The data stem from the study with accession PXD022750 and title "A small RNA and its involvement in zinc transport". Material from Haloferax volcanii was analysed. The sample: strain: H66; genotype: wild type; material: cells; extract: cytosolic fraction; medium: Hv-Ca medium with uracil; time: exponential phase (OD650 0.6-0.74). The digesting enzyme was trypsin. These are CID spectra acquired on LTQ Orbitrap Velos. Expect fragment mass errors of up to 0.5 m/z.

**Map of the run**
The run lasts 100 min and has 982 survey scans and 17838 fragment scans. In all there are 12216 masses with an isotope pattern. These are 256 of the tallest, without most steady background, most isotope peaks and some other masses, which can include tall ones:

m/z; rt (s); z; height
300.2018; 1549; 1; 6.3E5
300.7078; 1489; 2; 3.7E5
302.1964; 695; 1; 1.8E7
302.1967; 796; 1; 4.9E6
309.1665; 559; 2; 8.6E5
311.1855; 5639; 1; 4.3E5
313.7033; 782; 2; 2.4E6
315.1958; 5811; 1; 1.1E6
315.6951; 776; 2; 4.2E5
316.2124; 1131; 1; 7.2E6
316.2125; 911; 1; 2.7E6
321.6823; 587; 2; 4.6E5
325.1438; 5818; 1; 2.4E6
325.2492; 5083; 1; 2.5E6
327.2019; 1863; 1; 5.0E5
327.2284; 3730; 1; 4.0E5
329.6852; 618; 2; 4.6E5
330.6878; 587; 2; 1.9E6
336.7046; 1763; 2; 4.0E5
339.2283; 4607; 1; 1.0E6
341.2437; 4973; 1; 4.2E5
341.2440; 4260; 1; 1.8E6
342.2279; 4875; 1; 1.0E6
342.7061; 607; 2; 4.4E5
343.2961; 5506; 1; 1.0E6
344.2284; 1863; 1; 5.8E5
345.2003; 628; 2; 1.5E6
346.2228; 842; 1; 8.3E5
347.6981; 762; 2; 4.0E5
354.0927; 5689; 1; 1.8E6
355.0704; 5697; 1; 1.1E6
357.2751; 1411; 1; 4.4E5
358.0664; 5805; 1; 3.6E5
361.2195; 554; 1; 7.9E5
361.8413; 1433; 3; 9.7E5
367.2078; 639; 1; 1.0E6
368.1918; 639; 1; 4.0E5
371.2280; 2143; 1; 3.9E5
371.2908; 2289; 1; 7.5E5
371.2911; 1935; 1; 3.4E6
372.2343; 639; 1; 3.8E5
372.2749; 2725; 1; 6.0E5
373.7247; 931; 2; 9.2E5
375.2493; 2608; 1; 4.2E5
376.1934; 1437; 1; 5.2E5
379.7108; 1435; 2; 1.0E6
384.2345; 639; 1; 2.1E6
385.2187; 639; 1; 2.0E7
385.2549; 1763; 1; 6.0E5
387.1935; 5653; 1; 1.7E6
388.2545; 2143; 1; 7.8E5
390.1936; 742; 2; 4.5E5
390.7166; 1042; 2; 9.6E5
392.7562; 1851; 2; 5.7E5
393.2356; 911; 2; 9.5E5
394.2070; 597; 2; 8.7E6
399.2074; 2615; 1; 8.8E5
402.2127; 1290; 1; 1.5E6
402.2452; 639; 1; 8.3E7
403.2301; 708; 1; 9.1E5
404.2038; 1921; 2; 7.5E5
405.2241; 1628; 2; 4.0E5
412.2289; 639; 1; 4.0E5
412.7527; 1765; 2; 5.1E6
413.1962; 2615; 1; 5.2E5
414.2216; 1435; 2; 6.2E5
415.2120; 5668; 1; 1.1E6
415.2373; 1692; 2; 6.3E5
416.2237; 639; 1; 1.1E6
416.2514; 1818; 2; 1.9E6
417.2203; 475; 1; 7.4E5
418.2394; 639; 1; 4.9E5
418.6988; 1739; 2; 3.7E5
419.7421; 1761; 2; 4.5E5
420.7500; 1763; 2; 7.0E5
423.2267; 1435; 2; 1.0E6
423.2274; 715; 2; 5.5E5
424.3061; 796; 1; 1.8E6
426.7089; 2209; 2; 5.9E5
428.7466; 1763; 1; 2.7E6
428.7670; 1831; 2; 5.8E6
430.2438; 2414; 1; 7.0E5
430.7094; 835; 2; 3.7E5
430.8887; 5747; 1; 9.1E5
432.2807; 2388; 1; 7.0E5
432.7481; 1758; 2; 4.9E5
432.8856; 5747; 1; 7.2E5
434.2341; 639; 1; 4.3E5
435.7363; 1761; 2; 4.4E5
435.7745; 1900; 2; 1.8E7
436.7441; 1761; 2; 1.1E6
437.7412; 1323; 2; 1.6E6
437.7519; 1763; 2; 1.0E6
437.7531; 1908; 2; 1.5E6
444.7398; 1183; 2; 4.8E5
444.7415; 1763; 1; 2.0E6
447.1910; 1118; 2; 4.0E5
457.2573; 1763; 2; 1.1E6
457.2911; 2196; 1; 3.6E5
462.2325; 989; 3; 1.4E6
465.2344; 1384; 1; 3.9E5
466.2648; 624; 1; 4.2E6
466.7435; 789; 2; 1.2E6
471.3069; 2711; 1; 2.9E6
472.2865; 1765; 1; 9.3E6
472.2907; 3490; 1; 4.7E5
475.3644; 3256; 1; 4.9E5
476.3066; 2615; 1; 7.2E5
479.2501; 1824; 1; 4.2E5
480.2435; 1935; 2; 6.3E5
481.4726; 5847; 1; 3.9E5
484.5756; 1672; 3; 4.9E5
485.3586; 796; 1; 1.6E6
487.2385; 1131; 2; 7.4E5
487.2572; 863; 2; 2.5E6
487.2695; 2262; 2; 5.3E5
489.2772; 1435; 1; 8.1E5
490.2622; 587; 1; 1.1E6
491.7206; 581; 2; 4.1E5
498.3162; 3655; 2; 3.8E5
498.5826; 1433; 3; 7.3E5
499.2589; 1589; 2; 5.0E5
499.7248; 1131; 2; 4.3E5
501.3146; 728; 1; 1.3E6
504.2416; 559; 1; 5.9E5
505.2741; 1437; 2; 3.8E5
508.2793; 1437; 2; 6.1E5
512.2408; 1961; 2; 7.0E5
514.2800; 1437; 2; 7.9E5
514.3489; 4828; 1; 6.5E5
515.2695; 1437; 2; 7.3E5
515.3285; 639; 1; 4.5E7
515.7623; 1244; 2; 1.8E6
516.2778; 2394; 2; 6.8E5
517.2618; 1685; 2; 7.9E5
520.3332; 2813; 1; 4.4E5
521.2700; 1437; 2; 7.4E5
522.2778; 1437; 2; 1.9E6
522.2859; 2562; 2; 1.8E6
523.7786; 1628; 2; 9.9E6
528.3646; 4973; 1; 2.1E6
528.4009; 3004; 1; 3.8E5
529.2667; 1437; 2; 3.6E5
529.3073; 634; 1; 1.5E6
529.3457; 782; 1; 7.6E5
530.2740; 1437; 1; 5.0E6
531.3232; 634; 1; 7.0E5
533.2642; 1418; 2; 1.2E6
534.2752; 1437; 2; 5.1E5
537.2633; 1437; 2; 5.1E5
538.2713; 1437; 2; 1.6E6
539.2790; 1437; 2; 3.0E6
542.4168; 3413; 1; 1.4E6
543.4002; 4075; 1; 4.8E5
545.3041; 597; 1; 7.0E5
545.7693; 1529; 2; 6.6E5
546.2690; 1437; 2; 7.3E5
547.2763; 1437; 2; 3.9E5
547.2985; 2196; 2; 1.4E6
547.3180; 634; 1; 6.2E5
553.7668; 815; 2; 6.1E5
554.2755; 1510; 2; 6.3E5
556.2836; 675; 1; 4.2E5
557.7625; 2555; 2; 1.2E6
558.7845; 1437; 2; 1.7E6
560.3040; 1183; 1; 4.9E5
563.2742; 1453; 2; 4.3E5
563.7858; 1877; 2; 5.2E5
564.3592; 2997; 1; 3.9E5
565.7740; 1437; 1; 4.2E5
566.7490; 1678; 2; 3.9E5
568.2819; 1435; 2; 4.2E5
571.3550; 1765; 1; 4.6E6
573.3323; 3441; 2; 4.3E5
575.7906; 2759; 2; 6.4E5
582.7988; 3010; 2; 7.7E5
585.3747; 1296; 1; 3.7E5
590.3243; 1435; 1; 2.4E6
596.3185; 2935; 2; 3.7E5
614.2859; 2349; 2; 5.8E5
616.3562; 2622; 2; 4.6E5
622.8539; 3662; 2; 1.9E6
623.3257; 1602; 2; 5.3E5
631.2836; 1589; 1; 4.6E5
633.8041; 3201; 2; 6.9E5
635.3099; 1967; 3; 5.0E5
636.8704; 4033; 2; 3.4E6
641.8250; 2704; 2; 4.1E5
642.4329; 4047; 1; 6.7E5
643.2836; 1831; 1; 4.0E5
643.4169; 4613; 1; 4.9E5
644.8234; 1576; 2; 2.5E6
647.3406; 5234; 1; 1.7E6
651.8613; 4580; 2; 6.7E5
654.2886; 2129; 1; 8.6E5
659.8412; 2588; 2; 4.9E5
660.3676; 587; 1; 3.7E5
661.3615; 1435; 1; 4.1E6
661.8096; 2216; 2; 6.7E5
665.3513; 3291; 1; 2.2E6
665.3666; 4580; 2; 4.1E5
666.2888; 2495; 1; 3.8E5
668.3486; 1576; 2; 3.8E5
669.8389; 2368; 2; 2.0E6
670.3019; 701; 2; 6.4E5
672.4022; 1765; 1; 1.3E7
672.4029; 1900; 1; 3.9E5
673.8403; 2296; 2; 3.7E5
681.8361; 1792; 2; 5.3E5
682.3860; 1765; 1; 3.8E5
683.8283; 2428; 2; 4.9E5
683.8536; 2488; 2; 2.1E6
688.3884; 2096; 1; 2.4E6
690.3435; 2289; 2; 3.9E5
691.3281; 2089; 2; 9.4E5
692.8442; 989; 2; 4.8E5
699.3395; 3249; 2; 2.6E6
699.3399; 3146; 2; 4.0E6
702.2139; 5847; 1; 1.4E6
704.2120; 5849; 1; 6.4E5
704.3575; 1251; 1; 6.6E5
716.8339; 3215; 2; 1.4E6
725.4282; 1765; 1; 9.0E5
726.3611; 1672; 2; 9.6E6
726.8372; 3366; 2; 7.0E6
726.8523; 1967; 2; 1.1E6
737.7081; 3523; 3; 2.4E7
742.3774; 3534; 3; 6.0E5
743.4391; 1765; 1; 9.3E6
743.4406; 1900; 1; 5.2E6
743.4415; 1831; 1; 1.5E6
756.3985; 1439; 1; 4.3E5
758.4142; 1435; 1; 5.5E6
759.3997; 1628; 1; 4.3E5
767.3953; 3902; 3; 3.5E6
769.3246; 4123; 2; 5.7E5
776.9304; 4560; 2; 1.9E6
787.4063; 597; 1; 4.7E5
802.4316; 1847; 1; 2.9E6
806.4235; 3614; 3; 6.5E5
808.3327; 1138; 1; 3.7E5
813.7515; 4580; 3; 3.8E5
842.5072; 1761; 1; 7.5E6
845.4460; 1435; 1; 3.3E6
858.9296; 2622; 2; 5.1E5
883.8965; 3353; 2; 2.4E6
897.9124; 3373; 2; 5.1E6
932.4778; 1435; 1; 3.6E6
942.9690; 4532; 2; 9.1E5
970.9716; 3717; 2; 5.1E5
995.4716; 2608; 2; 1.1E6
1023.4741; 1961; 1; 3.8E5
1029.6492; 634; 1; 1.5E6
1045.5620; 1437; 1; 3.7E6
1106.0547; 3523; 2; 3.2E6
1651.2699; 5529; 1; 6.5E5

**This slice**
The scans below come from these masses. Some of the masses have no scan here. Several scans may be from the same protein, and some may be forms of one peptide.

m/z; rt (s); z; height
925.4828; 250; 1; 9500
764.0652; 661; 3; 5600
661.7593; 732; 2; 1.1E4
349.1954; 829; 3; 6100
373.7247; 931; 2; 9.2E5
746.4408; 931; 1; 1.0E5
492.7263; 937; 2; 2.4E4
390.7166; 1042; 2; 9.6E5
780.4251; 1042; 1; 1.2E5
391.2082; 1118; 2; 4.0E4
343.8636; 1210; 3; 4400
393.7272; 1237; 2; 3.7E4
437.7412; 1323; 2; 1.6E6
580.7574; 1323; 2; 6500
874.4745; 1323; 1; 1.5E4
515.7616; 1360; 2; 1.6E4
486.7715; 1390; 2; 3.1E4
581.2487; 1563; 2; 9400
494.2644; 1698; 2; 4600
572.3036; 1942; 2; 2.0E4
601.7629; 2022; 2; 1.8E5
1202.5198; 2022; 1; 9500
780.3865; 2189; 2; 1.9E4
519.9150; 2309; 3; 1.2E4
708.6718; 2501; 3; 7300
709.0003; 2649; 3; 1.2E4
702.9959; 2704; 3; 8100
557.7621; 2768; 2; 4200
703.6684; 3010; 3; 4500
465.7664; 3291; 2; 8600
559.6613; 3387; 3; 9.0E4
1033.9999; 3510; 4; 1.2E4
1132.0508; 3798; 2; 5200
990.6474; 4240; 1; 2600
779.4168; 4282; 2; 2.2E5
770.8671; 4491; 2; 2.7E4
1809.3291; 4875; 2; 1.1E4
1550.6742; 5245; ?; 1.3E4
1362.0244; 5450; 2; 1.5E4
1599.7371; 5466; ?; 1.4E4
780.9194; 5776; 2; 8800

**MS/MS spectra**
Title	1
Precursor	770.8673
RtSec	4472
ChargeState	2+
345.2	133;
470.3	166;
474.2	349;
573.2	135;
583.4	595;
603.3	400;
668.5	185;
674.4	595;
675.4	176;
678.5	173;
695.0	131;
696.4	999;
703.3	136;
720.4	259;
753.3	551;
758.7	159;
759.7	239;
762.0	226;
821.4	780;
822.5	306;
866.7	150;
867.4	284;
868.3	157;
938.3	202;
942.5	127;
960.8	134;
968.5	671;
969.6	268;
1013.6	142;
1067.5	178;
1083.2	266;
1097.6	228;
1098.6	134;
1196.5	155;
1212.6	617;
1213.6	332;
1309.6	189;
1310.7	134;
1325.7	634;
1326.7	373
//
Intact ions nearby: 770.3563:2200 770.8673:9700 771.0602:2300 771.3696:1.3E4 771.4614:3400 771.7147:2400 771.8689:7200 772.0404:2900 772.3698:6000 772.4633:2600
Fragment annotation: 345.2 y3 +LGR | 474.2 y4 +E | 603.3 y5 +E | 674.4 y6 +A | 821.4 y7 +F | 968.5 y8 +F | 1097.6 y9 +E | 1212.6 y10 +D | 1325.7 y11 +I | 573.2 b5 | 720.4 b6 +F | 867.4 b7 +F | 938.3 b8 +A | 1067.5 b9 +E | 1196.5 b10 +E | 1309.6 b11 +L | 703.3 b6-NH3 | 762.0 precursor-H2O 2+ | 675.4 y6 iso1 | 822.5 y7 iso1 | 868.3 b7 iso1 | 969.6 y8 iso1 | 1098.6 y9 iso1 | 1213.6 y10 iso1 | 1310.7 b11 iso1 | 1326.7 y11 iso1
Best match: SQIDEFFAEELGR [99%]

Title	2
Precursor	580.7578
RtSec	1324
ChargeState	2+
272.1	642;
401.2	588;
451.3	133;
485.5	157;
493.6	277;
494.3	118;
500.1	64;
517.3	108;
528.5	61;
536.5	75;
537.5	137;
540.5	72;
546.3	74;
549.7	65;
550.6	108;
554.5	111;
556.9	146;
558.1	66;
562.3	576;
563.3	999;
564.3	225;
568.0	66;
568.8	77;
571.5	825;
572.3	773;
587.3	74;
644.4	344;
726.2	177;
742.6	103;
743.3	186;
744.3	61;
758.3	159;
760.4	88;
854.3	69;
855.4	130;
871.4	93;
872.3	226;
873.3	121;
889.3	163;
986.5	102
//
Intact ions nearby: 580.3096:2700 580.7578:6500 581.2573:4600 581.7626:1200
Fragment annotation: 272.1 y2 +PR | 401.2 y3 +E | 587.3 y4 +W | 644.4 y5 +G | 758.3 y6 +N | 872.3 y7 +N | 493.6 y8 2+ +N | 537.5 y9 2+ +S | 517.3 b5 | 760.4 b7 +GW | 889.3 b8 +E | 854.3 y7-H2O | 855.4 y7-NH3 | 500.1 b5-NH3 | 743.3 b7-NH3 | 546.3 a6 | 986.5 y8 or b9 | 571.5 precursor-H2O 2+ | 744.3 b7-NH3 iso1 | 873.3 y7 iso1
Best match: SSNNNGWEPR [99%]

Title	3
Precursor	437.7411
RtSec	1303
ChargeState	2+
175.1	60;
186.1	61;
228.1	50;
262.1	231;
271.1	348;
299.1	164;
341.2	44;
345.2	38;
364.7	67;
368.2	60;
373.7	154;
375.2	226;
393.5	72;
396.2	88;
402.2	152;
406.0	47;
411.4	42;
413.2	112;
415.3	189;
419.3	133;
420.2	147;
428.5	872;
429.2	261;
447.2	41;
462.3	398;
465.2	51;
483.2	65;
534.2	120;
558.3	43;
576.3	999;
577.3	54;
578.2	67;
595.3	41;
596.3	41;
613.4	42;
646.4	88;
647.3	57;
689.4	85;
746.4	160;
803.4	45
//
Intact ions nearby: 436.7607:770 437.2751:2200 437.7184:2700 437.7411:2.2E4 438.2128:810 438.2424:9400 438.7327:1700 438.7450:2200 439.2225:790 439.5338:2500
Fragment annotation: 175.1 y1 +R | 262.1 y2 +S | 375.2 y3 +L | 462.3 y4 +S | 576.3 y5 +N | 689.4 y6 +L | 345.2 y6 2+ | 746.4 y7 +G | 373.7 y7 2+ | 803.4 y8 +G | 402.2 y8 2+ | 186.1 b3 +AGG | 299.1 b4 +L | 413.2 b5 +N | 613.4 b7 +SL | 558.3 y5-H2O | 396.2 b5-NH3 | 483.2 b6-NH3 | 595.3 b7-H2O | 596.3 b7-NH3 | 271.1 a4 | 428.5 precursor-H2O 2+ | 577.3 y5 iso1
Best match: AGGLNSLSR [99%]

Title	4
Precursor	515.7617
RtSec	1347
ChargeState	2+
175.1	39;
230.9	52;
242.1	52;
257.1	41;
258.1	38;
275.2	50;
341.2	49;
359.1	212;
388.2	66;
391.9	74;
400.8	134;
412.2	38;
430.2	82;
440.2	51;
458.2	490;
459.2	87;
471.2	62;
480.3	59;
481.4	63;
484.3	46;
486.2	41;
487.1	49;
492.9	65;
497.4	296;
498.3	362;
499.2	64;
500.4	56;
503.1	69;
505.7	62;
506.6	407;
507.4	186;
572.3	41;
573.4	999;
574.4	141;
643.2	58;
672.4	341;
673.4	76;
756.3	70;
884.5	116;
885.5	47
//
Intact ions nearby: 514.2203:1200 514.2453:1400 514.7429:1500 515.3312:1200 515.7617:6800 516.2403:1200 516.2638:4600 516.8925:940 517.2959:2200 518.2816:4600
Fragment annotation: 275.2 y2 +QK | 388.2 y3 +I | 459.2 y4 +A | 573.4 y6 +GG | 672.4 y7 +V | 400.8 y8 2+ +Q | 359.1 b3 +DDQ | 458.2 b4 +V | 572.3 b6 +GG | 643.2 b7 +A | 756.3 b8 +I | 884.5 b9 +Q | 257.1 y2-H2O | 341.2 b3-H2O | 440.2 b4-H2O | 430.2 a4 | 506.6 precursor-H2O 2+ | 574.4 y6 iso1 | 673.4 y7 iso1 | 885.5 b9 iso1
Best match: DDQVGGAIQK [99%]

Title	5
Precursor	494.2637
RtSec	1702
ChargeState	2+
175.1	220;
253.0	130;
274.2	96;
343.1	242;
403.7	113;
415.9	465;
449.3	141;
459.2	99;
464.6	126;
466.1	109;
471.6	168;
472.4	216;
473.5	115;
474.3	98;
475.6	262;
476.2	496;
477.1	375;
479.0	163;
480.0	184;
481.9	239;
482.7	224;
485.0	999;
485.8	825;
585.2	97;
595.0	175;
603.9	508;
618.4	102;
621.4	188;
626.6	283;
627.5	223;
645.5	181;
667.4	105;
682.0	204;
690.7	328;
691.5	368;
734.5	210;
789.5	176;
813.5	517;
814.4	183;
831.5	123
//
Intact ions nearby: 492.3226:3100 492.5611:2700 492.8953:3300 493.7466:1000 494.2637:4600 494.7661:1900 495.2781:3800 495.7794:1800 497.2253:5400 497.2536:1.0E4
Fragment annotation: 175.1 y1 +R | 645.5 y5 | 831.5 y7 +AD | 343.1 b3 +RAD | 472.4 b4 +E | 585.2 b5 +L | 813.5 b7 +LD | 485.0 precursor-H2O 2+ | 814.4 b7 iso1
Best match: RADELLDR [98%]

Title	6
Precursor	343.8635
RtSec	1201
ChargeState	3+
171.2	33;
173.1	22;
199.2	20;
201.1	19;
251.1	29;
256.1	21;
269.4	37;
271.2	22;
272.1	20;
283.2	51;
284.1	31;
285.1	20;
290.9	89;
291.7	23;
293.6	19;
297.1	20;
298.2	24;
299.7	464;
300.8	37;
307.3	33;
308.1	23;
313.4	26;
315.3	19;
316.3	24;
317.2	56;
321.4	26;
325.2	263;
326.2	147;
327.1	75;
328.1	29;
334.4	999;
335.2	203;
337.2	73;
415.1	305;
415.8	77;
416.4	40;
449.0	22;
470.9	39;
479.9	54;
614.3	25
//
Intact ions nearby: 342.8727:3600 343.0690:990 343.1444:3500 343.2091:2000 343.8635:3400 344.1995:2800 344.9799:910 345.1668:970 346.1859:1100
Fragment annotation: 317.2 y3 +IGK | 416.4 y4 +V | 415.1 y8 2+ | 479.9 y9 2+ +E | 201.1 b2 +AE | 614.3 b6 | 173.1 a2
Best match: AEKPGMVIGK [90%]

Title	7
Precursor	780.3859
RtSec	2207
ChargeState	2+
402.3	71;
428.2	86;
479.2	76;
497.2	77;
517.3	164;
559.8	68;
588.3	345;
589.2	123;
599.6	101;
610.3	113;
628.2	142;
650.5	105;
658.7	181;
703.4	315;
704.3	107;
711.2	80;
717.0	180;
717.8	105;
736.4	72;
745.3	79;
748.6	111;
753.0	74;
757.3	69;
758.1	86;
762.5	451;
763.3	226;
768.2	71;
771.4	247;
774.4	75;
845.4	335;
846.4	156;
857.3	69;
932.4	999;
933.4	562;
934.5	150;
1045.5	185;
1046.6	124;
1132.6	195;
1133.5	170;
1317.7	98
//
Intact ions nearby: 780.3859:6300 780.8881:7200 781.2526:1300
Fragment annotation: 402.3 y3 +INR | 517.3 y4 +D | 588.3 y5 +A | 703.4 y6 +D | 774.4 y7 +A | 845.4 y8 +A | 932.4 y9 +S | 1045.5 y10 +I | 1132.6 y11 +S | 1317.7 y13 +GQ | 428.2 b4 | 628.2 b6 +SI | 757.3 y7-NH3 | 650.5 y13-H2O 2+ | 497.2 b5-H2O | 610.3 b6-H2O | 768.2 b8-H2O | 771.4 precursor-H2O 2+ | 589.2 y5 iso1 | 704.3 y6 iso1 | 846.4 y8 iso1 | 933.4 y9 iso1 | 1046.6 y10 iso1 | 1133.5 y11 iso1
Best match: LEGQSISAADADINR [99%]

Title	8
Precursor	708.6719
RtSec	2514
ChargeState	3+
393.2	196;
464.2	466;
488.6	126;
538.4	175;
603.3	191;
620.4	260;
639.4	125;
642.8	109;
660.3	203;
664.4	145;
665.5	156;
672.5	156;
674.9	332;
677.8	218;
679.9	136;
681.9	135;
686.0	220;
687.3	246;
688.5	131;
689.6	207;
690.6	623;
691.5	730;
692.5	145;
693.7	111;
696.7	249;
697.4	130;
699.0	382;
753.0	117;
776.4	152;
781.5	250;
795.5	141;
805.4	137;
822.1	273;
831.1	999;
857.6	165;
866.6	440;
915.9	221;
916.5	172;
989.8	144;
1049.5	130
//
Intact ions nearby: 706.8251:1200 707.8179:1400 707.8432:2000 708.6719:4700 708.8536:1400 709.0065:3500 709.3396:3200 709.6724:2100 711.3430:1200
Fragment annotation: 393.2 y3 +VM(+15.99)K | 464.2 y4 +A | 620.4 y6 +GV | 805.4 y8 +GQ | 1049.5 y10 +DE | 795.5 y15 2+ | 538.4 b10 2+ | 660.3 b12 2+ +DE | 753.0 b14 2+ +GQ | 781.5 b15 2+ +G | 831.1 b16 2+ +V | 866.6 b17 2+ +A | 915.9 b18 2+ +V | 989.8 b19 2+ +M(+15.99) | 603.3 y6-NH3 | 679.9 b13-H2O 2+ | 822.1 b16-H2O 2+ | 857.6 b17-H2O 2+
Best match: HNGEPAQEIVDEGQGVAVM(+15.99)K [99%]

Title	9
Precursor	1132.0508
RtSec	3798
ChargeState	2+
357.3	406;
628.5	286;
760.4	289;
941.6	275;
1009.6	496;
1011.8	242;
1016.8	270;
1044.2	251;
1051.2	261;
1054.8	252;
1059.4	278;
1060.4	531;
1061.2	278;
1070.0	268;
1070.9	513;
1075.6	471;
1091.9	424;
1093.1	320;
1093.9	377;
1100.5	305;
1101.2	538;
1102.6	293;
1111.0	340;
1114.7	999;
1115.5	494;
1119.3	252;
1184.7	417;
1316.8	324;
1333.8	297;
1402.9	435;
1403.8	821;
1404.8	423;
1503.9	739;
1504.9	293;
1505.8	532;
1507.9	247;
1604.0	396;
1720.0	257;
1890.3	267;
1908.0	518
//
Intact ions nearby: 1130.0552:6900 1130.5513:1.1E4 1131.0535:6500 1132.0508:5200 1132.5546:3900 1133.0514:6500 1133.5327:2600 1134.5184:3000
Fragment annotation: 357.3 y3 +PLK | 628.5 y6 +TGL | 941.6 y9 +ALE | 1070.0 y10 +Q | 1184.7 y11 +D | 1402.9 y13 +SM | 1503.9 y14 +T | 760.4 b7 | 1504.9 y14 iso1
Best match: M(+15.99)VQNGDVTSMDQALETGLPLK [90%]

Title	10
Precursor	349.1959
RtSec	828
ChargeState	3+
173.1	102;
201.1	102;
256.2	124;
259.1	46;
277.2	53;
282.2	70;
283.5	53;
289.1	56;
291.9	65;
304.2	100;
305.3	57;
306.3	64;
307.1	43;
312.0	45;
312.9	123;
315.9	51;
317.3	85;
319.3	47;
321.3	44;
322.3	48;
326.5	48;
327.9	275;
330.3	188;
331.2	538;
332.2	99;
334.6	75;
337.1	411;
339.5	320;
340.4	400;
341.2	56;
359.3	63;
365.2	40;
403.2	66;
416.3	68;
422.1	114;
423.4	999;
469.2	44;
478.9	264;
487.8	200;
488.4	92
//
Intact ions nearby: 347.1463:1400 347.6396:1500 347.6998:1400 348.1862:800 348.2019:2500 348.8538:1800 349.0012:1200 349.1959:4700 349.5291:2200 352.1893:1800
Against scan 6, this peptide measures about 16.00 Da heavier. The peaks in common include scan 6's b2, y3 and y4. Moved by the same mass, divided by the ion's charge: scan 6's y8 2+ to 423.4, y9 2+ to 487.8.
Fragment annotation: 317.3 y3 +IGK | 416.3 y4 +V | 282.2 y5 2+ +M(+15.99) | 359.3 y7 2+ +PG | 423.4 y8 2+ +K | 487.8 y9 2+ +E | 201.1 b2 +AE | 422.1 b8 2+ | 478.9 y9-H2O 2+ | 173.1 a2
Best match: AEKPGM(+15.99)VIGK [95%]

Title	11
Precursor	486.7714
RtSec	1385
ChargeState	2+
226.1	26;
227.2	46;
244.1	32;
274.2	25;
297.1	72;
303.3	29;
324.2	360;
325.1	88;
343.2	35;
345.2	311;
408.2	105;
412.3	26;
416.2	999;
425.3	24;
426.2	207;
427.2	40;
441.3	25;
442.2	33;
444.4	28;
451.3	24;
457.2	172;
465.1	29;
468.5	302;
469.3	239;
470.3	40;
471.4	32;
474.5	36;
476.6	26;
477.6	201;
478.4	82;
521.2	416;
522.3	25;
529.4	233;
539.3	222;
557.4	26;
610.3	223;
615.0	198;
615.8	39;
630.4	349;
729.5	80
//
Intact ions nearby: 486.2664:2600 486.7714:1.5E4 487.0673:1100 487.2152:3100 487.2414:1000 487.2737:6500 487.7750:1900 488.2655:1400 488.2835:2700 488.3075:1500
Fragment annotation: 345.2 y3 +PTK | 416.2 y4 +A | 529.4 y5 +L | 630.4 y6 +T | 729.5 y7 +V | 244.1 b2 +EN | 343.2 b3 +V | 557.4 b5 +TL | 226.1 b2-H2O | 227.2 b2-NH3 | 426.2 b4-H2O | 539.3 b5-H2O | 610.3 b6-H2O | 477.6 precursor-H2O 2+
Best match: ENVTLAPTK [99%]

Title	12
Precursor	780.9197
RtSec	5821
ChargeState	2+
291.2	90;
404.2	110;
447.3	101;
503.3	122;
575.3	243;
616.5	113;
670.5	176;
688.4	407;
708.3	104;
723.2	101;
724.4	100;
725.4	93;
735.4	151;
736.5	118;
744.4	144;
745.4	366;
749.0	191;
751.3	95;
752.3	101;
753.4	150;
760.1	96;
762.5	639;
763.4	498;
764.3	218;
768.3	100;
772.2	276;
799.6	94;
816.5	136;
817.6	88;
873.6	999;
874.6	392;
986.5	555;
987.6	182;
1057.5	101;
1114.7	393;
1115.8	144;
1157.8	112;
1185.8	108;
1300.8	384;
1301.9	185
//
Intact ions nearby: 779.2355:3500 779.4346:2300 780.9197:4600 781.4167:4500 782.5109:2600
Fragment annotation: 291.2 y3 +SGK | 404.2 y4 +L | 503.3 y5 +V | 616.5 y6 +I | 816.5 y8 +AE | 873.6 y9 +G | 986.5 y10 +L | 1114.7 y12 +GA | 1185.8 y13 +A | 1300.8 y14 +D | 447.3 b4 | 575.3 b6 +GA | 688.4 b7 +L | 745.4 b8 +G | 1157.8 b12 | 772.2 precursor-H2O 2+ | 817.6 y8 iso1 | 874.6 y9 iso1 | 987.6 y10 iso1 | 1115.8 y12 iso1 | 1301.9 y14 iso1
Best match: IM(+15.99)DAGALGAEIVLSGK [99%]

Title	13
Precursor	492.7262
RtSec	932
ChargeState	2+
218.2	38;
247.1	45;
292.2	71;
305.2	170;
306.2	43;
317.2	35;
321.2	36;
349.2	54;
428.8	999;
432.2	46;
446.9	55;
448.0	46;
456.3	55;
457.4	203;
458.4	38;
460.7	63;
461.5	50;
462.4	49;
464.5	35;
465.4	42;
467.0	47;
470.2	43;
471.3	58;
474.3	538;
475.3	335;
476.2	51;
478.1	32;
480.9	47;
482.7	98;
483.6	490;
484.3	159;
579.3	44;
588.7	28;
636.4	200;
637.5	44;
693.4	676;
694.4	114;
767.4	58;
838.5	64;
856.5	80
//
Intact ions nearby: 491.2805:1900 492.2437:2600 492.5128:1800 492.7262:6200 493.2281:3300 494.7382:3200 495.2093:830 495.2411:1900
Fragment annotation: 218.2 y2 +AK | 317.2 y3 +V | 432.2 y4 +D | 579.3 y5 +M(+15.99) | 636.4 y6 +G | 693.4 y7 +G | 856.5 y8 +Y | 428.8 y8 2+ | 457.4 y9 2+ +G | 292.2 b3 +AGY | 349.2 b4 +G | 767.4 b8 | 321.2 a4 | 483.6 precursor-H2O 2+ | 637.5 y6 iso1 | 694.4 y7 iso1
Best match: AGYGGM(+15.99)DVAK [99%]

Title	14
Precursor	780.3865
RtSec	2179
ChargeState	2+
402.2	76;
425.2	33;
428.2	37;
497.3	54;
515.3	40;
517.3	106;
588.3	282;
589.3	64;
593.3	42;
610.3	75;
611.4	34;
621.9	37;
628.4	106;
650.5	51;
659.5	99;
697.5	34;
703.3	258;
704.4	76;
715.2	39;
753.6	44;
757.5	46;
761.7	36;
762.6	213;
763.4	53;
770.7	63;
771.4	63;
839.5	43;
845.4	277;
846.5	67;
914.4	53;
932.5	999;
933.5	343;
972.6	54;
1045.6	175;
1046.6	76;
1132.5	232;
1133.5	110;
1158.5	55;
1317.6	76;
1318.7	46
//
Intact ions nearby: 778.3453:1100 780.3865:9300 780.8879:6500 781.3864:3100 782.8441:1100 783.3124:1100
The same precursor as scan 7 and at about the same time. Recurring here: that scan's y4, y5, y6, y8, y9, y10, y11 and y13.
Fragment annotation: 402.2 y3 +INR | 517.3 y4 +D | 588.3 y5 +A | 703.3 y6 +D | 845.4 y8 +AA | 932.5 y9 +S | 1045.6 y10 +I | 1132.5 y11 +S | 1317.6 y13 +GQ | 659.5 y13 2+ | 428.2 b4 | 515.3 b5 +S | 628.4 b6 +I | 972.6 b10 | 1158.5 b12 +AD | 914.4 y9-H2O | 497.3 b5-H2O | 610.3 b6-H2O | 697.5 b7-H2O | 839.5 b9-H2O | 771.4 precursor-H2O 2+ | 589.3 y5 iso1 | 704.4 y6 iso1 | 846.5 y8 iso1 | 933.5 y9 iso1 | 1046.6 y10 iso1 | 1133.5 y11 iso1 | 1318.7 y13 iso1
Best match: LEGQSISAADADINR [99%]

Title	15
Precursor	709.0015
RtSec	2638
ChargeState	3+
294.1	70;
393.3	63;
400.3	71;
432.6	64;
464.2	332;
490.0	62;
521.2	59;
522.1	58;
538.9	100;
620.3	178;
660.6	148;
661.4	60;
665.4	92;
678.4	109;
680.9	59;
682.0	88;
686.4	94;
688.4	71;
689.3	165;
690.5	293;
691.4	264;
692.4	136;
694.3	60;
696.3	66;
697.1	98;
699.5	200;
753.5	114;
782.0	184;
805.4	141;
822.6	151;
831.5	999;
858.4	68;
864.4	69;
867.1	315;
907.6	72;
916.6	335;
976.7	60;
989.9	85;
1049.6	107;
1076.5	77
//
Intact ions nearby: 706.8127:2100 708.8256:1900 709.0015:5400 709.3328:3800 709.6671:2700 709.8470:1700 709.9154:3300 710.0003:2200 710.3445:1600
Against scan 8, the neutral mass is about 0.99 Da heavier. Shared peaks include that scan's b16 2+, b17 2+, b19 2+, y3, y4, y6, y8 and y10.
Fragment annotation: 294.1 y2 +M(+15.99)K | 393.3 y3 +V | 464.2 y4 +A | 620.3 y6 +GV | 805.4 y8 +GQ | 1049.6 y10 +DE | 864.4 b8 | 432.6 b8 2+ | 1076.5 b10 +IV | 538.9 b10 2+ | 689.3 b13 2+ +DEG | 753.5 b14 2+ +Q | 782.0 b15 2+ +G | 831.5 b16 2+ +V | 867.1 b17 2+ +A | 916.6 b18 2+ +V | 989.9 b19 2+ +M(+15.99) | 822.6 b16-H2O 2+ | 907.6 b18-H2O 2+
Best match: HN(+0.98)GEPAQEIVDEGQGVAVM(+15.99)K [80%]; or HNGEPAQ(+0.98)EIVDEGQGVAVM(+15.99)K [5%]

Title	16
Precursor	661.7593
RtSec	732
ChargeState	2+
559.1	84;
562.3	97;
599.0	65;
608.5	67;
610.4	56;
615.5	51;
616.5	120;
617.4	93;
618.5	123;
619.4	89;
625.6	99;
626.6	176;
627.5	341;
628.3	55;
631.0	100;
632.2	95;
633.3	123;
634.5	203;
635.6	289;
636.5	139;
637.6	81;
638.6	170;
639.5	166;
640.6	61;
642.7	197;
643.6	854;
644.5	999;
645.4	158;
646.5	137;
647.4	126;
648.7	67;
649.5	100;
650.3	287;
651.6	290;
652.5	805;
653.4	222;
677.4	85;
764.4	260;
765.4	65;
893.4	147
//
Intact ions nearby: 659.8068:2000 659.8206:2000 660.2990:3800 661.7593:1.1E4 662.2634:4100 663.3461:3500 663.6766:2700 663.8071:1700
Fragment annotation: 562.3 y6 | 677.4 y7 +D | 764.4 y8 +S | 893.4 y9 +E | 559.1 b6 | 652.5 precursor-H2O 2+ | 765.4 y8 iso1
Best match: GADDAESDGDASGR [90%]

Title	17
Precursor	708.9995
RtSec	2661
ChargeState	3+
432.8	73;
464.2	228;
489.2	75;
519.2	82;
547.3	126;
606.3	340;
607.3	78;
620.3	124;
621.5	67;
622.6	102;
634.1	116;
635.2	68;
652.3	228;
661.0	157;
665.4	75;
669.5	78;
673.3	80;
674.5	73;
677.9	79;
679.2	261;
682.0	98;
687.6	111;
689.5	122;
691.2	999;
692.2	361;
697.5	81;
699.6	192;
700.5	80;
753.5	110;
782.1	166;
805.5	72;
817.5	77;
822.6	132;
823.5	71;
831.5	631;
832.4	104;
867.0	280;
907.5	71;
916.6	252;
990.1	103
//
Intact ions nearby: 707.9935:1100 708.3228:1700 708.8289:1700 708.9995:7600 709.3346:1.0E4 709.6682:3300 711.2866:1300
Compared with scan 8, the neutral mass is about 0.98 Da heavier. Shared peaks include scan 8's b14 2+, b16 2+, b17 2+, b19 2+, y4, y6 and y8.
Fragment annotation: 464.2 y4 | 620.3 y6 +GV | 805.5 y8 +GQ | 432.8 b8 2+ | 489.2 b9 2+ +I | 661.0 b12 2+ +VDE | 689.5 b13 2+ +G | 753.5 b14 2+ +Q | 782.1 b15 2+ +G | 831.5 b16 2+ +V | 867.0 b17 2+ +A | 916.6 b18 2+ +V | 990.1 b19 2+ +M(+15.99) | 519.2 b5-NH3 | 822.6 b16-H2O 2+ | 907.5 b18-H2O 2+ | 621.5 y6 iso1
Best match: HN(+0.98)GEPAQEIVDEGQGVAVM(+15.99)K [80%]; or HNGEPAQ(+0.98)EIVDEGQGVAVM(+15.99)K [10%]

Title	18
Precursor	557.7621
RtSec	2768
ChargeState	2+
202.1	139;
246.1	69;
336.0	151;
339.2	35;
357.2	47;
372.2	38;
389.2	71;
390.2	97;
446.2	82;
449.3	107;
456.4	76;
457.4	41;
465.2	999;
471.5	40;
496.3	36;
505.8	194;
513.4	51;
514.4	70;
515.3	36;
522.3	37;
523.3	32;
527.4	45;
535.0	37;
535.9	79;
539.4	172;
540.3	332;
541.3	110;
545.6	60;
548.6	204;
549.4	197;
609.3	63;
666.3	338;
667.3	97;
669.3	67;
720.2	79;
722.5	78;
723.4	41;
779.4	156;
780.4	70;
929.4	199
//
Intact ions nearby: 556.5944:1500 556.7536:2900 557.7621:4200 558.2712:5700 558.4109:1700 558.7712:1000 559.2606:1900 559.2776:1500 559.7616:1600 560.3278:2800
Fragment annotation: 246.1 y2 +AR | 446.2 y4 +AE | 609.3 y5 +Y | 666.3 y6 +G | 779.4 y7 +L | 390.2 y7 2+ | 336.0 b3 +DGY | 449.3 b4 +L | 669.3 b6 +GY | 357.2 y3-H2O | 548.6 precursor-H2O 2+ | 667.3 y6 iso1 | 780.4 y7 iso1
Best match: DGYLGYAEAR [99%]

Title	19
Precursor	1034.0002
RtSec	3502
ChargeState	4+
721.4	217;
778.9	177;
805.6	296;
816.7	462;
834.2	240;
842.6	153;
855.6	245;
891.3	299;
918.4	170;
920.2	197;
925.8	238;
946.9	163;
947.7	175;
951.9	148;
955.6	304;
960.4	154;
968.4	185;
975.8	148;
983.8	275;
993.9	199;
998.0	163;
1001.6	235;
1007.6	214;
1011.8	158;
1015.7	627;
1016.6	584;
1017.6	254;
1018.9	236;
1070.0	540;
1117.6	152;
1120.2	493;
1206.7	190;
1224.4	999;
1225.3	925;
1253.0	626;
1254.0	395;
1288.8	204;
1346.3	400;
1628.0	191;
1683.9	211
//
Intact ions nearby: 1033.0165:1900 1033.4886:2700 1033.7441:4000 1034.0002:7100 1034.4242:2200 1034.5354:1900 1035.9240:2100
Fragment annotation: 998.0 y18 2+ | 1224.4 y23 2+ | 946.9 y27 3+ | 855.6 b8 | 1070.0 b21 2+ | 920.2 y17 2+ or b18 2+
Best match: MGDLGFYAPNLDGYGLPGLGERAYGLLM(+15.99)QELEAGDSGLR picked at isotope +1 [45%]

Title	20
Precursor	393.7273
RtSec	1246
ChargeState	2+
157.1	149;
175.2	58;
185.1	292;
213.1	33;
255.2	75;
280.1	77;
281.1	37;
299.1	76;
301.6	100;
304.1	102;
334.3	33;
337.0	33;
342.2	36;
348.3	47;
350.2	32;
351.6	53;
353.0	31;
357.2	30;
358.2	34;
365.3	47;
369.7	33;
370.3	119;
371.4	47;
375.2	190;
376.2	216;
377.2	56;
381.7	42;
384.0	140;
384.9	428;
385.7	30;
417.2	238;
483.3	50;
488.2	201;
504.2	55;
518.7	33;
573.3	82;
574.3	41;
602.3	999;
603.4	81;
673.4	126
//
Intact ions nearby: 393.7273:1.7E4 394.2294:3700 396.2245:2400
Fragment annotation: 175.2 y1 +R | 304.1 y2 +E | 417.2 y3 +L | 488.2 y4 +A | 602.3 y5 +N | 301.6 y5 2+ | 673.4 y6 +A | 185.1 b2 +LA | 299.1 b3 +N | 370.3 b4 +A | 483.3 b5 +L | 342.2 a4 | 157.1 y1-H2O or a2 | 384.9 precursor-H2O 2+ | 603.4 y5 iso1
Best match: LANALER [99%]

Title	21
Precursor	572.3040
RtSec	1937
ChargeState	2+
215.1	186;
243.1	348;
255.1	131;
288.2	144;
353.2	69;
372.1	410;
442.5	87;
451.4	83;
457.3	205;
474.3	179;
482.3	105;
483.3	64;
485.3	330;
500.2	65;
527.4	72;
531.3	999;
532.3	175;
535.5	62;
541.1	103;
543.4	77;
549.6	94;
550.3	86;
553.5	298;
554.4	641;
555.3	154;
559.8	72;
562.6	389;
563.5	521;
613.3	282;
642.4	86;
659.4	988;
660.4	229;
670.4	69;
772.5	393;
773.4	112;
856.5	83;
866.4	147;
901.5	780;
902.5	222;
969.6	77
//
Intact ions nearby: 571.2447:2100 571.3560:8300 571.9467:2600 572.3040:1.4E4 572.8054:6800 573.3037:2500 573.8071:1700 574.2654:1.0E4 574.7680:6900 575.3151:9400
Fragment annotation: 288.2 y2 +IR | 474.3 y4 +GE | 531.3 y5 +G | 659.4 y6 +Q | 772.5 y7 +I | 901.5 y8 +E | 451.4 y8 2+ | 243.1 b2 +LE | 372.1 b3 +E | 485.3 b4 +I | 613.3 b5 +Q | 670.4 b6 +G | 856.5 b8 +GE | 969.6 b9 +I | 442.5 y8-H2O 2+ | 215.1 a2 | 457.3 a4 or y4-NH3 | 642.4 y6-NH3 or a6 | 563.5 precursor-H2O 2+ | 532.3 y5 iso1 | 660.4 y6 iso1 | 773.4 y7 iso1 | 902.5 y8 iso1
Best match: LEEIQGGEIR [99%]

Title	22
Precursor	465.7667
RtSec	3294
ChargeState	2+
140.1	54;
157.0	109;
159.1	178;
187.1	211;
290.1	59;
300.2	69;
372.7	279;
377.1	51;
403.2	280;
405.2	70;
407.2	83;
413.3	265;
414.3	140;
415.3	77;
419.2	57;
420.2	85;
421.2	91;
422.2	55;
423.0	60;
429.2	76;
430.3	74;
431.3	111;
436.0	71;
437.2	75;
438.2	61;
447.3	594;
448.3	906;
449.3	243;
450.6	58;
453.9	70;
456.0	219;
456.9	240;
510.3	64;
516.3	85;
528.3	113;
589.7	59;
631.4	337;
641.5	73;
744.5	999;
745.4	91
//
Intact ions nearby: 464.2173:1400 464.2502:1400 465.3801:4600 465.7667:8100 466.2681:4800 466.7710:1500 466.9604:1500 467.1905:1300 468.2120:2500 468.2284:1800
Fragment annotation: 290.1 y2 +DR | 403.2 y3 +I | 516.3 y4 +I | 631.4 y5 +D | 744.5 y6 +I | 372.7 y6 2+ | 187.1 b2 +SV | 300.2 b3 +I | 415.3 b4 +D | 528.3 b5 +I | 641.5 b6 +I | 157.0 y1-H2O | 413.3 y7-H2O 2+ | 510.3 b5-H2O | 159.1 a2 | 456.9 precursor-H2O 2+ | 745.4 y6 iso1
Best match: SVIDIIDR [99%]

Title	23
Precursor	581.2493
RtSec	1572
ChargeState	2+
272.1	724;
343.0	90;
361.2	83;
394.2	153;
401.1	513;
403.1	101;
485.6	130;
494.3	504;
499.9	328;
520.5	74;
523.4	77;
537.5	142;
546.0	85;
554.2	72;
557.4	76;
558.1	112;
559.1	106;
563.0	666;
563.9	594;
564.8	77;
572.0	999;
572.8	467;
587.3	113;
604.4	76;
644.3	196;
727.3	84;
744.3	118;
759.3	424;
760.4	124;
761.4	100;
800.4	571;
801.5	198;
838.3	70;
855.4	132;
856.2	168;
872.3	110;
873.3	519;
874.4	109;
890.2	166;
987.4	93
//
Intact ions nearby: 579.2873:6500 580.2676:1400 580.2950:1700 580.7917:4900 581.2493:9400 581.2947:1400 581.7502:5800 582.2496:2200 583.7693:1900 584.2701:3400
Against scan 2, this peptide measures about 0.98 Da heavier. Shared peaks include that scan's y2, y3, y4 and y5.
Fragment annotation: 272.1 y2 +PR | 401.1 y3 +E | 587.3 y4 +W | 644.3 y5 +G | 759.3 y6 +N(+0.98) | 873.3 y7 +N | 987.4 y8 +N | 494.3 y8 2+ | 403.1 b4 | 890.2 b8 | 855.4 y7-H2O | 856.2 y7-NH3 | 558.1 b6-NH3 | 872.3 b8-H2O | 572.0 precursor-H2O 2+ | 760.4 y6 iso1 | 874.4 y7 iso1
Best match: SSNNN(+0.98)GWEPR [99%]

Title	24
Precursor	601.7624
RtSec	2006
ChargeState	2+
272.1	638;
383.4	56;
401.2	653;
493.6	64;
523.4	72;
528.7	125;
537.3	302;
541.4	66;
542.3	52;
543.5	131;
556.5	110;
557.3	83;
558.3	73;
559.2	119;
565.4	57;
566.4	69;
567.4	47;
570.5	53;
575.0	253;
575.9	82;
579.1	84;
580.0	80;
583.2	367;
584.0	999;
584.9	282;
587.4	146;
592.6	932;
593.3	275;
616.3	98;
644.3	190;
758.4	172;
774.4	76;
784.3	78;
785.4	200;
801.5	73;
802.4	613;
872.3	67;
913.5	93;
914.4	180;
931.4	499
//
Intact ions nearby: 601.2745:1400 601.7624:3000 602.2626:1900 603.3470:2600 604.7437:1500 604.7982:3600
Relative to scan 2, the neutral mass is about 42.01 Da heavier. Shared peaks include scan 2's y2, y3, y4, y5, y6, y7 and y9 2+. Moved by the same mass: that scan's b5 to 559.2, b7 to 802.4, b8 to 931.4.
Fragment annotation: 272.1 y2 +PR | 401.2 y3 +E | 587.4 y4 +W | 644.3 y5 +G | 758.4 y6 +N | 872.3 y7 +N | 537.3 y9 2+ +SN | 559.2 b5 | 616.3 b6 +G | 802.4 b7 +W | 931.4 b8 +E | 784.3 b7-H2O | 785.4 b7-NH3 | 914.4 b8-NH3 | 774.4 a7 | 592.6 precursor-H2O 2+
Best match: (+42.01)-SSNNNGWEPR [99%]

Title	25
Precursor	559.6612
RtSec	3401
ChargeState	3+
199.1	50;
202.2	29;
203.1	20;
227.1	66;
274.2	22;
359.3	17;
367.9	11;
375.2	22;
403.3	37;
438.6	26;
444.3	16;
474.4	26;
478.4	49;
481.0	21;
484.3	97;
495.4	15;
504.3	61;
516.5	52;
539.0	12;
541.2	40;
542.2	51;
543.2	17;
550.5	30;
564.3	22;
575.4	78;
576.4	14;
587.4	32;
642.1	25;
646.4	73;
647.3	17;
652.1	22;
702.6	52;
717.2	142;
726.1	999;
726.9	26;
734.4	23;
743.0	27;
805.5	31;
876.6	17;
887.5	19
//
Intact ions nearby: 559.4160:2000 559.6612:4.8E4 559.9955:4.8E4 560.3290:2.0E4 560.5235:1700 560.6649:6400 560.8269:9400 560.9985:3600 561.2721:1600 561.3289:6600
Fragment annotation: 274.2 y2 +VR | 375.2 y3 +T | 504.3 y4 +E | 575.4 y5 +A | 646.4 y6 +A | 887.5 y9 +GLA | 726.1 y15 2+ | 227.1 b2 +II | 481.0 b10 2+ | 516.5 b11 2+ +A | 587.4 b13 2+ +AA | 652.1 b14 2+ +E | 702.6 b15 2+ +T | 717.2 y15-H2O 2+ | 474.4 b5-H2O | 743.0 b16-H2O 2+ | 199.1 a2 | 576.4 y5 iso1 | 647.3 y6 iso1
Best match: IIPAPQGLGLAAAETVR [99%]

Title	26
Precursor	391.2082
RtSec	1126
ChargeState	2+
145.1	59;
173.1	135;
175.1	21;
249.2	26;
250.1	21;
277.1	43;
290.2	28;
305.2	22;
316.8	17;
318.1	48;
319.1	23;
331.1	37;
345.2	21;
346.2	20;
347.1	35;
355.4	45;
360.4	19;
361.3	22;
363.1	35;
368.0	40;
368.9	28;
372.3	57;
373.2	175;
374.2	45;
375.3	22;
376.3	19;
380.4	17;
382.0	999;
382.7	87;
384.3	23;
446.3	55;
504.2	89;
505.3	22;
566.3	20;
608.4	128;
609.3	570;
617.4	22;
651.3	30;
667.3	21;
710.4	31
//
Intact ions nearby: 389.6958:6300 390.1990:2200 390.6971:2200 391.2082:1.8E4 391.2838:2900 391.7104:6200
Fragment annotation: 331.1 y3 +ALK | 446.3 y4 +N(+0.98) | 609.3 y5 +Y | 305.2 y5 2+ | 710.4 y6 +T | 173.1 b2 +AT | 318.1 b3-H2O | 504.2 b5-H2O | 617.4 b6-H2O | 145.1 a2 | 382.0 precursor-H2O 2+
Best match: ATYN(+0.98)ALK [95%]

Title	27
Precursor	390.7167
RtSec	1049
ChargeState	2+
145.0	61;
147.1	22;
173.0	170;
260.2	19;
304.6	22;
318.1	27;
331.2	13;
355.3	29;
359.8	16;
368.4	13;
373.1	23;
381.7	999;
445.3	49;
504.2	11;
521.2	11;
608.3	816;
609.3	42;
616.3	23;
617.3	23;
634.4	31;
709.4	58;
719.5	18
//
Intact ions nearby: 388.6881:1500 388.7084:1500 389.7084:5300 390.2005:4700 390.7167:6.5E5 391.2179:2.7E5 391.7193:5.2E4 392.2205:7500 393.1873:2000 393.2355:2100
Fragment annotation: 147.1 y1 +K | 260.2 y2 +L | 331.2 y3 +A | 445.3 y4 +N | 608.3 y5 +Y | 304.6 y5 2+ | 709.4 y6 +T | 355.3 y6 2+ | 173.0 b2 +AT | 521.2 b5 +YNA | 634.4 b6 +L | 318.1 b3-H2O | 504.2 b5-NH3 | 616.3 b6-H2O | 145.0 a2 | 381.7 precursor-H2O 2+ | 609.3 y5 iso1
Best match: ATYNALK [99%]

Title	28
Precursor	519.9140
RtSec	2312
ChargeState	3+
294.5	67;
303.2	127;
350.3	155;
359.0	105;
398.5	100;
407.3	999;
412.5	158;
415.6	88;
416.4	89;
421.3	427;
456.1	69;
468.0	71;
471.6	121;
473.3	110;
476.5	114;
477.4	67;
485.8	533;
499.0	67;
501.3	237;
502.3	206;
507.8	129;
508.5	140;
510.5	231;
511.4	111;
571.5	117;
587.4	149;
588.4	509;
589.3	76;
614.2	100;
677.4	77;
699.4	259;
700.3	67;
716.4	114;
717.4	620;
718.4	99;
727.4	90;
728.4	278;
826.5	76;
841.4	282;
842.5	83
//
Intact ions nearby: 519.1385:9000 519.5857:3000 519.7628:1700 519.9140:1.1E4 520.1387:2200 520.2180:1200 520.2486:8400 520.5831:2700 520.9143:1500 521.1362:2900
Fragment annotation: 303.2 y2 +QR | 473.3 y4 +GL | 588.4 y5 +N(+0.98) | 294.5 y5 2+ | 717.4 y6 +E | 728.4 b6 | 841.4 b7 +I | 421.3 b7 2+ | 485.8 b8 2+ +E | 699.4 y6-H2O | 677.4 y11-H2O 2+ | 589.3 y5 iso1 | 718.4 y6 iso1 | 842.5 b7 iso1
Best match: ADEHQFIEN(+0.98)GLQR [98%]

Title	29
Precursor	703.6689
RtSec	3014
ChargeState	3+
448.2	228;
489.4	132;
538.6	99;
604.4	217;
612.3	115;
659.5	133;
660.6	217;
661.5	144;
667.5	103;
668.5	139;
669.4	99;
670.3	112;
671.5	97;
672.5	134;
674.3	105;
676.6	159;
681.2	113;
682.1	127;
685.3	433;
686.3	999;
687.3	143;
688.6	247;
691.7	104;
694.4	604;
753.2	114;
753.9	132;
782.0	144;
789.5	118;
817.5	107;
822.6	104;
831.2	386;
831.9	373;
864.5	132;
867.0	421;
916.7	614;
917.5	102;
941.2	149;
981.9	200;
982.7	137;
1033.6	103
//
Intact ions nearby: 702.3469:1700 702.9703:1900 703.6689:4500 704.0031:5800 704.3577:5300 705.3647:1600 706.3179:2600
Against scan 8, the neutral mass is about 15.01 Da lighter. The peaks in common include scan 8's b15 2+, b16 2+ and b17 2+. Moved by the same mass, divided by the ion's charge: scan 8's b19 2+ to 981.9.
Fragment annotation: 448.2 y4 | 604.4 y6 +GV | 789.5 y8 +GQ | 1033.6 y10 +DE | 864.5 b8 | 489.4 b9 2+ +I | 782.0 b15 2+ | 831.2 b16 2+ +V | 867.0 b17 2+ +A | 916.7 b18 2+ +V | 981.9 b19 2+ +M | 822.6 b16-H2O 2+
Best match: HN(+0.98)GEPAQEIVDEGQGVAVMK [80%]; or HNGEPAQ(+0.98)EIVDEGQGVAVMK [5%]

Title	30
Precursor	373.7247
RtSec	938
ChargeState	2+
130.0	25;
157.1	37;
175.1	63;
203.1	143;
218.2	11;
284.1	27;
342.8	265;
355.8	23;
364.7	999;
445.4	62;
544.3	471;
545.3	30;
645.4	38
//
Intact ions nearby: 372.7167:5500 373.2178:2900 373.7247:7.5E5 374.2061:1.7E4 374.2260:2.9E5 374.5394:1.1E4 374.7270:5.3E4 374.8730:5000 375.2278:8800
Fragment annotation: 218.2 y2 +AK | 445.4 y4 +NL | 544.3 y5 +V | 645.4 y6 +T | 203.1 b2 +TT | 130.0 y1-NH3 | 284.1 b3-H2O | 175.1 a2 | 364.7 precursor-H2O 2+ | 545.3 y5 iso1
Best match: TTVNLAK [99%]

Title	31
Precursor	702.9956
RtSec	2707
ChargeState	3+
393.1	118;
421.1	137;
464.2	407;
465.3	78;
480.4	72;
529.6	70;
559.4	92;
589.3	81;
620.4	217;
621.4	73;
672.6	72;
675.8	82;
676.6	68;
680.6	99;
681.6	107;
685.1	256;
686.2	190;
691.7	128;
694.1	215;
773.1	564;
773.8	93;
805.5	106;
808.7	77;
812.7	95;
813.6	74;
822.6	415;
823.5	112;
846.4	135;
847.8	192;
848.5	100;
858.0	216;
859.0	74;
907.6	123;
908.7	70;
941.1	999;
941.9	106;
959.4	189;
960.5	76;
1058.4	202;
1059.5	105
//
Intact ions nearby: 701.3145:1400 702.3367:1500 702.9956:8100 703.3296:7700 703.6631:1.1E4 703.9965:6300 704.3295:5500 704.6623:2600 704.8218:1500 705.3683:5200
Compared with scan 8, the neutral mass is about 17.03 Da lighter. Recurring here: that scan's y4, y6 and y8. Shifted by that mass, divided by the ion's charge: scan 8's b15 2+ to 773.1, b16 2+ to 822.6, b17 2+ to 858.0, b18 2+ to 907.6.
Fragment annotation: 464.2 y4 | 620.4 y6 +GV | 805.5 y8 +GQ | 421.1 b4 | 589.3 b6 +PA | 846.4 b8 +QE | 959.4 b9 +I | 480.4 b9 2+ | 1058.4 b10 +V | 680.6 b13 2+ +DEG | 773.1 b15 2+ +QG | 822.6 b16 2+ +V | 858.0 b17 2+ +A | 907.6 b18 2+ +V | 393.1 y3 or a4 | 465.3 y4 iso1 | 621.4 y6 iso1 | 960.5 b9 iso1 | 1059.5 b10 iso1
Best match: HN(-17.03)GEPAQEIVDEGQGVAVM(+15.99)K [65%]

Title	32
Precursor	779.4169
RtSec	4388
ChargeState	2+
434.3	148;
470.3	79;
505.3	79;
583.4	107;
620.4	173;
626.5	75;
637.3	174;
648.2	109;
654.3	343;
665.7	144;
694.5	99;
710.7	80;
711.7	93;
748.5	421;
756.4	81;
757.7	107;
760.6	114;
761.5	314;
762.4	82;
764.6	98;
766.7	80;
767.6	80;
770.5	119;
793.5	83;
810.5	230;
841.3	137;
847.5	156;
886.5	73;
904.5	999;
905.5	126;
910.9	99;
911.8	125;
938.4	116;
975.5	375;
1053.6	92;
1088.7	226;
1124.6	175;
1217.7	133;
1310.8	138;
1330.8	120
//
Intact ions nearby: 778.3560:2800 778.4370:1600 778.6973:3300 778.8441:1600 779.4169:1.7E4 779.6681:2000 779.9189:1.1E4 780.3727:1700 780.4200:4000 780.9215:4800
Fragment annotation: 434.3 y3 +WTK | 505.3 y4 +A | 620.4 y5 +D | 748.5 y6 +Q | 847.5 y7 +V | 904.5 y8 +G | 975.5 y9 +A | 1088.7 y10 +L | 1217.7 y11 +E | 1330.8 y12 +L | 470.3 b4 | 583.4 b5 +L | 654.3 b6 +A | 810.5 b8 +GV | 1053.6 b10 +QD | 1124.6 b11 +A | 1310.8 b12 +W | 886.5 y8-H2O | 637.3 b6-NH3 | 694.5 b7-NH3 | 793.5 b8-NH3 | 626.5 a6 | 770.5 precursor-H2O 2+ | 905.5 y8 iso1
Best match: NILELAGVQDAWTK [99%]

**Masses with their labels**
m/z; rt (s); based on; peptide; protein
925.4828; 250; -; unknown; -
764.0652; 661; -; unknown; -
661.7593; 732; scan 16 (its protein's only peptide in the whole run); GADDAESDGDASGR; DoxX family protein (A0A8T5C8E0) (rests on one peptide)
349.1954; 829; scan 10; AEKPGM(+15.99)VIGK; rps3
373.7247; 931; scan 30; TTVNLAK; rps5
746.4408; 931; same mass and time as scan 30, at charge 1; TTVNLAK; rps5
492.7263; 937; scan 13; AGYGGM(+15.99)DVAK; rps3
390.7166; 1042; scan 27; ATYNALK; rps5
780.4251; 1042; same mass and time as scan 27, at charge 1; ATYNALK; rps5
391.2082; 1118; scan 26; ATYN(+0.98)ALK; rps5
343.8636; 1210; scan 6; AEKPGMVIGK; rps3
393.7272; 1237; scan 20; LANALER; rps3
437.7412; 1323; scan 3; AGGLNSLSR; rps5
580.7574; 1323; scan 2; SSNNNGWEPR; rps5
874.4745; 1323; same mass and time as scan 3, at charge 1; AGGLNSLSR; rps5
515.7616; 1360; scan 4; DDQVGGAIQK; rps5
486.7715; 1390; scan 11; ENVTLAPTK; ATP-binding cassette domain-containing protein (A0A6C0UVA0)
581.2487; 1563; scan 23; SSNNN(+0.98)GWEPR; rps5
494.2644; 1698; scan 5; RADELLDR; ATP-binding cassette domain-containing protein (A0A6C0UVA0)
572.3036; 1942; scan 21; LEEIQGGEIR; ATP-binding cassette domain-containing protein (A0A6C0UVA0)
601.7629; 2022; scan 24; (+42.01)-SSNNNGWEPR; rps5
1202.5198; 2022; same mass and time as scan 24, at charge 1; (+42.01)-SSNNNGWEPR; rps5
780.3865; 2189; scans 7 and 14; LEGQSISAADADINR; ATP-binding cassette domain-containing protein (A0A6C0UVA0)
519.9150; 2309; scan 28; ADEHQFIEN(+0.98)GLQR; rps3
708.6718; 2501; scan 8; HNGEPAQEIVDEGQGVAVM(+15.99)K; rps3
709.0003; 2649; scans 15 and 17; HN(+0.98)GEPAQEIVDEGQGVAVM(+15.99)K (site uncertain); rps3
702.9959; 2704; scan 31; HN(-17.03)GEPAQEIVDEGQGVAVM(+15.99)K (uncertain); rps3, if the peptide is right
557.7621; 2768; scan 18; DGYLGYAEAR; rps5
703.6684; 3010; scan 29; HN(+0.98)GEPAQEIVDEGQGVAVMK (site uncertain); rps3
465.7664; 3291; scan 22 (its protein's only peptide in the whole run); SVIDIIDR; engB (rests on one peptide)
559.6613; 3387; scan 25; IIPAPQGLGLAAAETVR; rps5
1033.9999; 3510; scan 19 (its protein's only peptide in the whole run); MGDLGFYAPNLDGYGLPGLGERAYGLLM(+15.99)QELEAGDSGLR picked at isotope +1 (only a guess); glutaryl-CoA dehydrogenase (ETF) (A0A8T5CJX7), if the peptide is right (rests on one peptide)
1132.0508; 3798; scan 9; M(+15.99)VQNGDVTSMDQALETGLPLK; rps5
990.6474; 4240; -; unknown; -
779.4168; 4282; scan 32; NILELAGVQDAWTK; rps5
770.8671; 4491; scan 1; SQIDEFFAEELGR; rps3
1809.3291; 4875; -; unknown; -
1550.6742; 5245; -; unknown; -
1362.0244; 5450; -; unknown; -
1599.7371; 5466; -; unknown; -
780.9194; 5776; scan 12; IM(+15.99)DAGALGAEIVLSGK; rps3

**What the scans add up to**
- Scans 1, 6, 8, 10, 12, 13, 15, 17, 20, 28 and 29: 7 peptides of Small ribosomal subunit protein uS3 (rps3, A0A8T5CAT6). These scans cover residues 2-37, 48-57, 99-105, 120-135 and 153-172 of its 304 residues. Scan 31 may belong here too.
- Scans 2, 3, 4, 9, 18, 23, 24, 25, 26, 27, 30 and 32: 9 peptides of Small ribosomal subunit protein uS5 (rps5, A0A8T5BXG0). These scans cover residues 2-11, 17-37, 81-100, 123-131, 144-174 and 181-194 of its 214 residues.
- Scans 5, 7, 11, 14 and 21: 4 peptides of ATP-binding cassette domain-containing protein (FQA18_05980, A0A6C0UVA0). These scans cover residues 52-76, 98-106 and 118-125 of its 242 residues.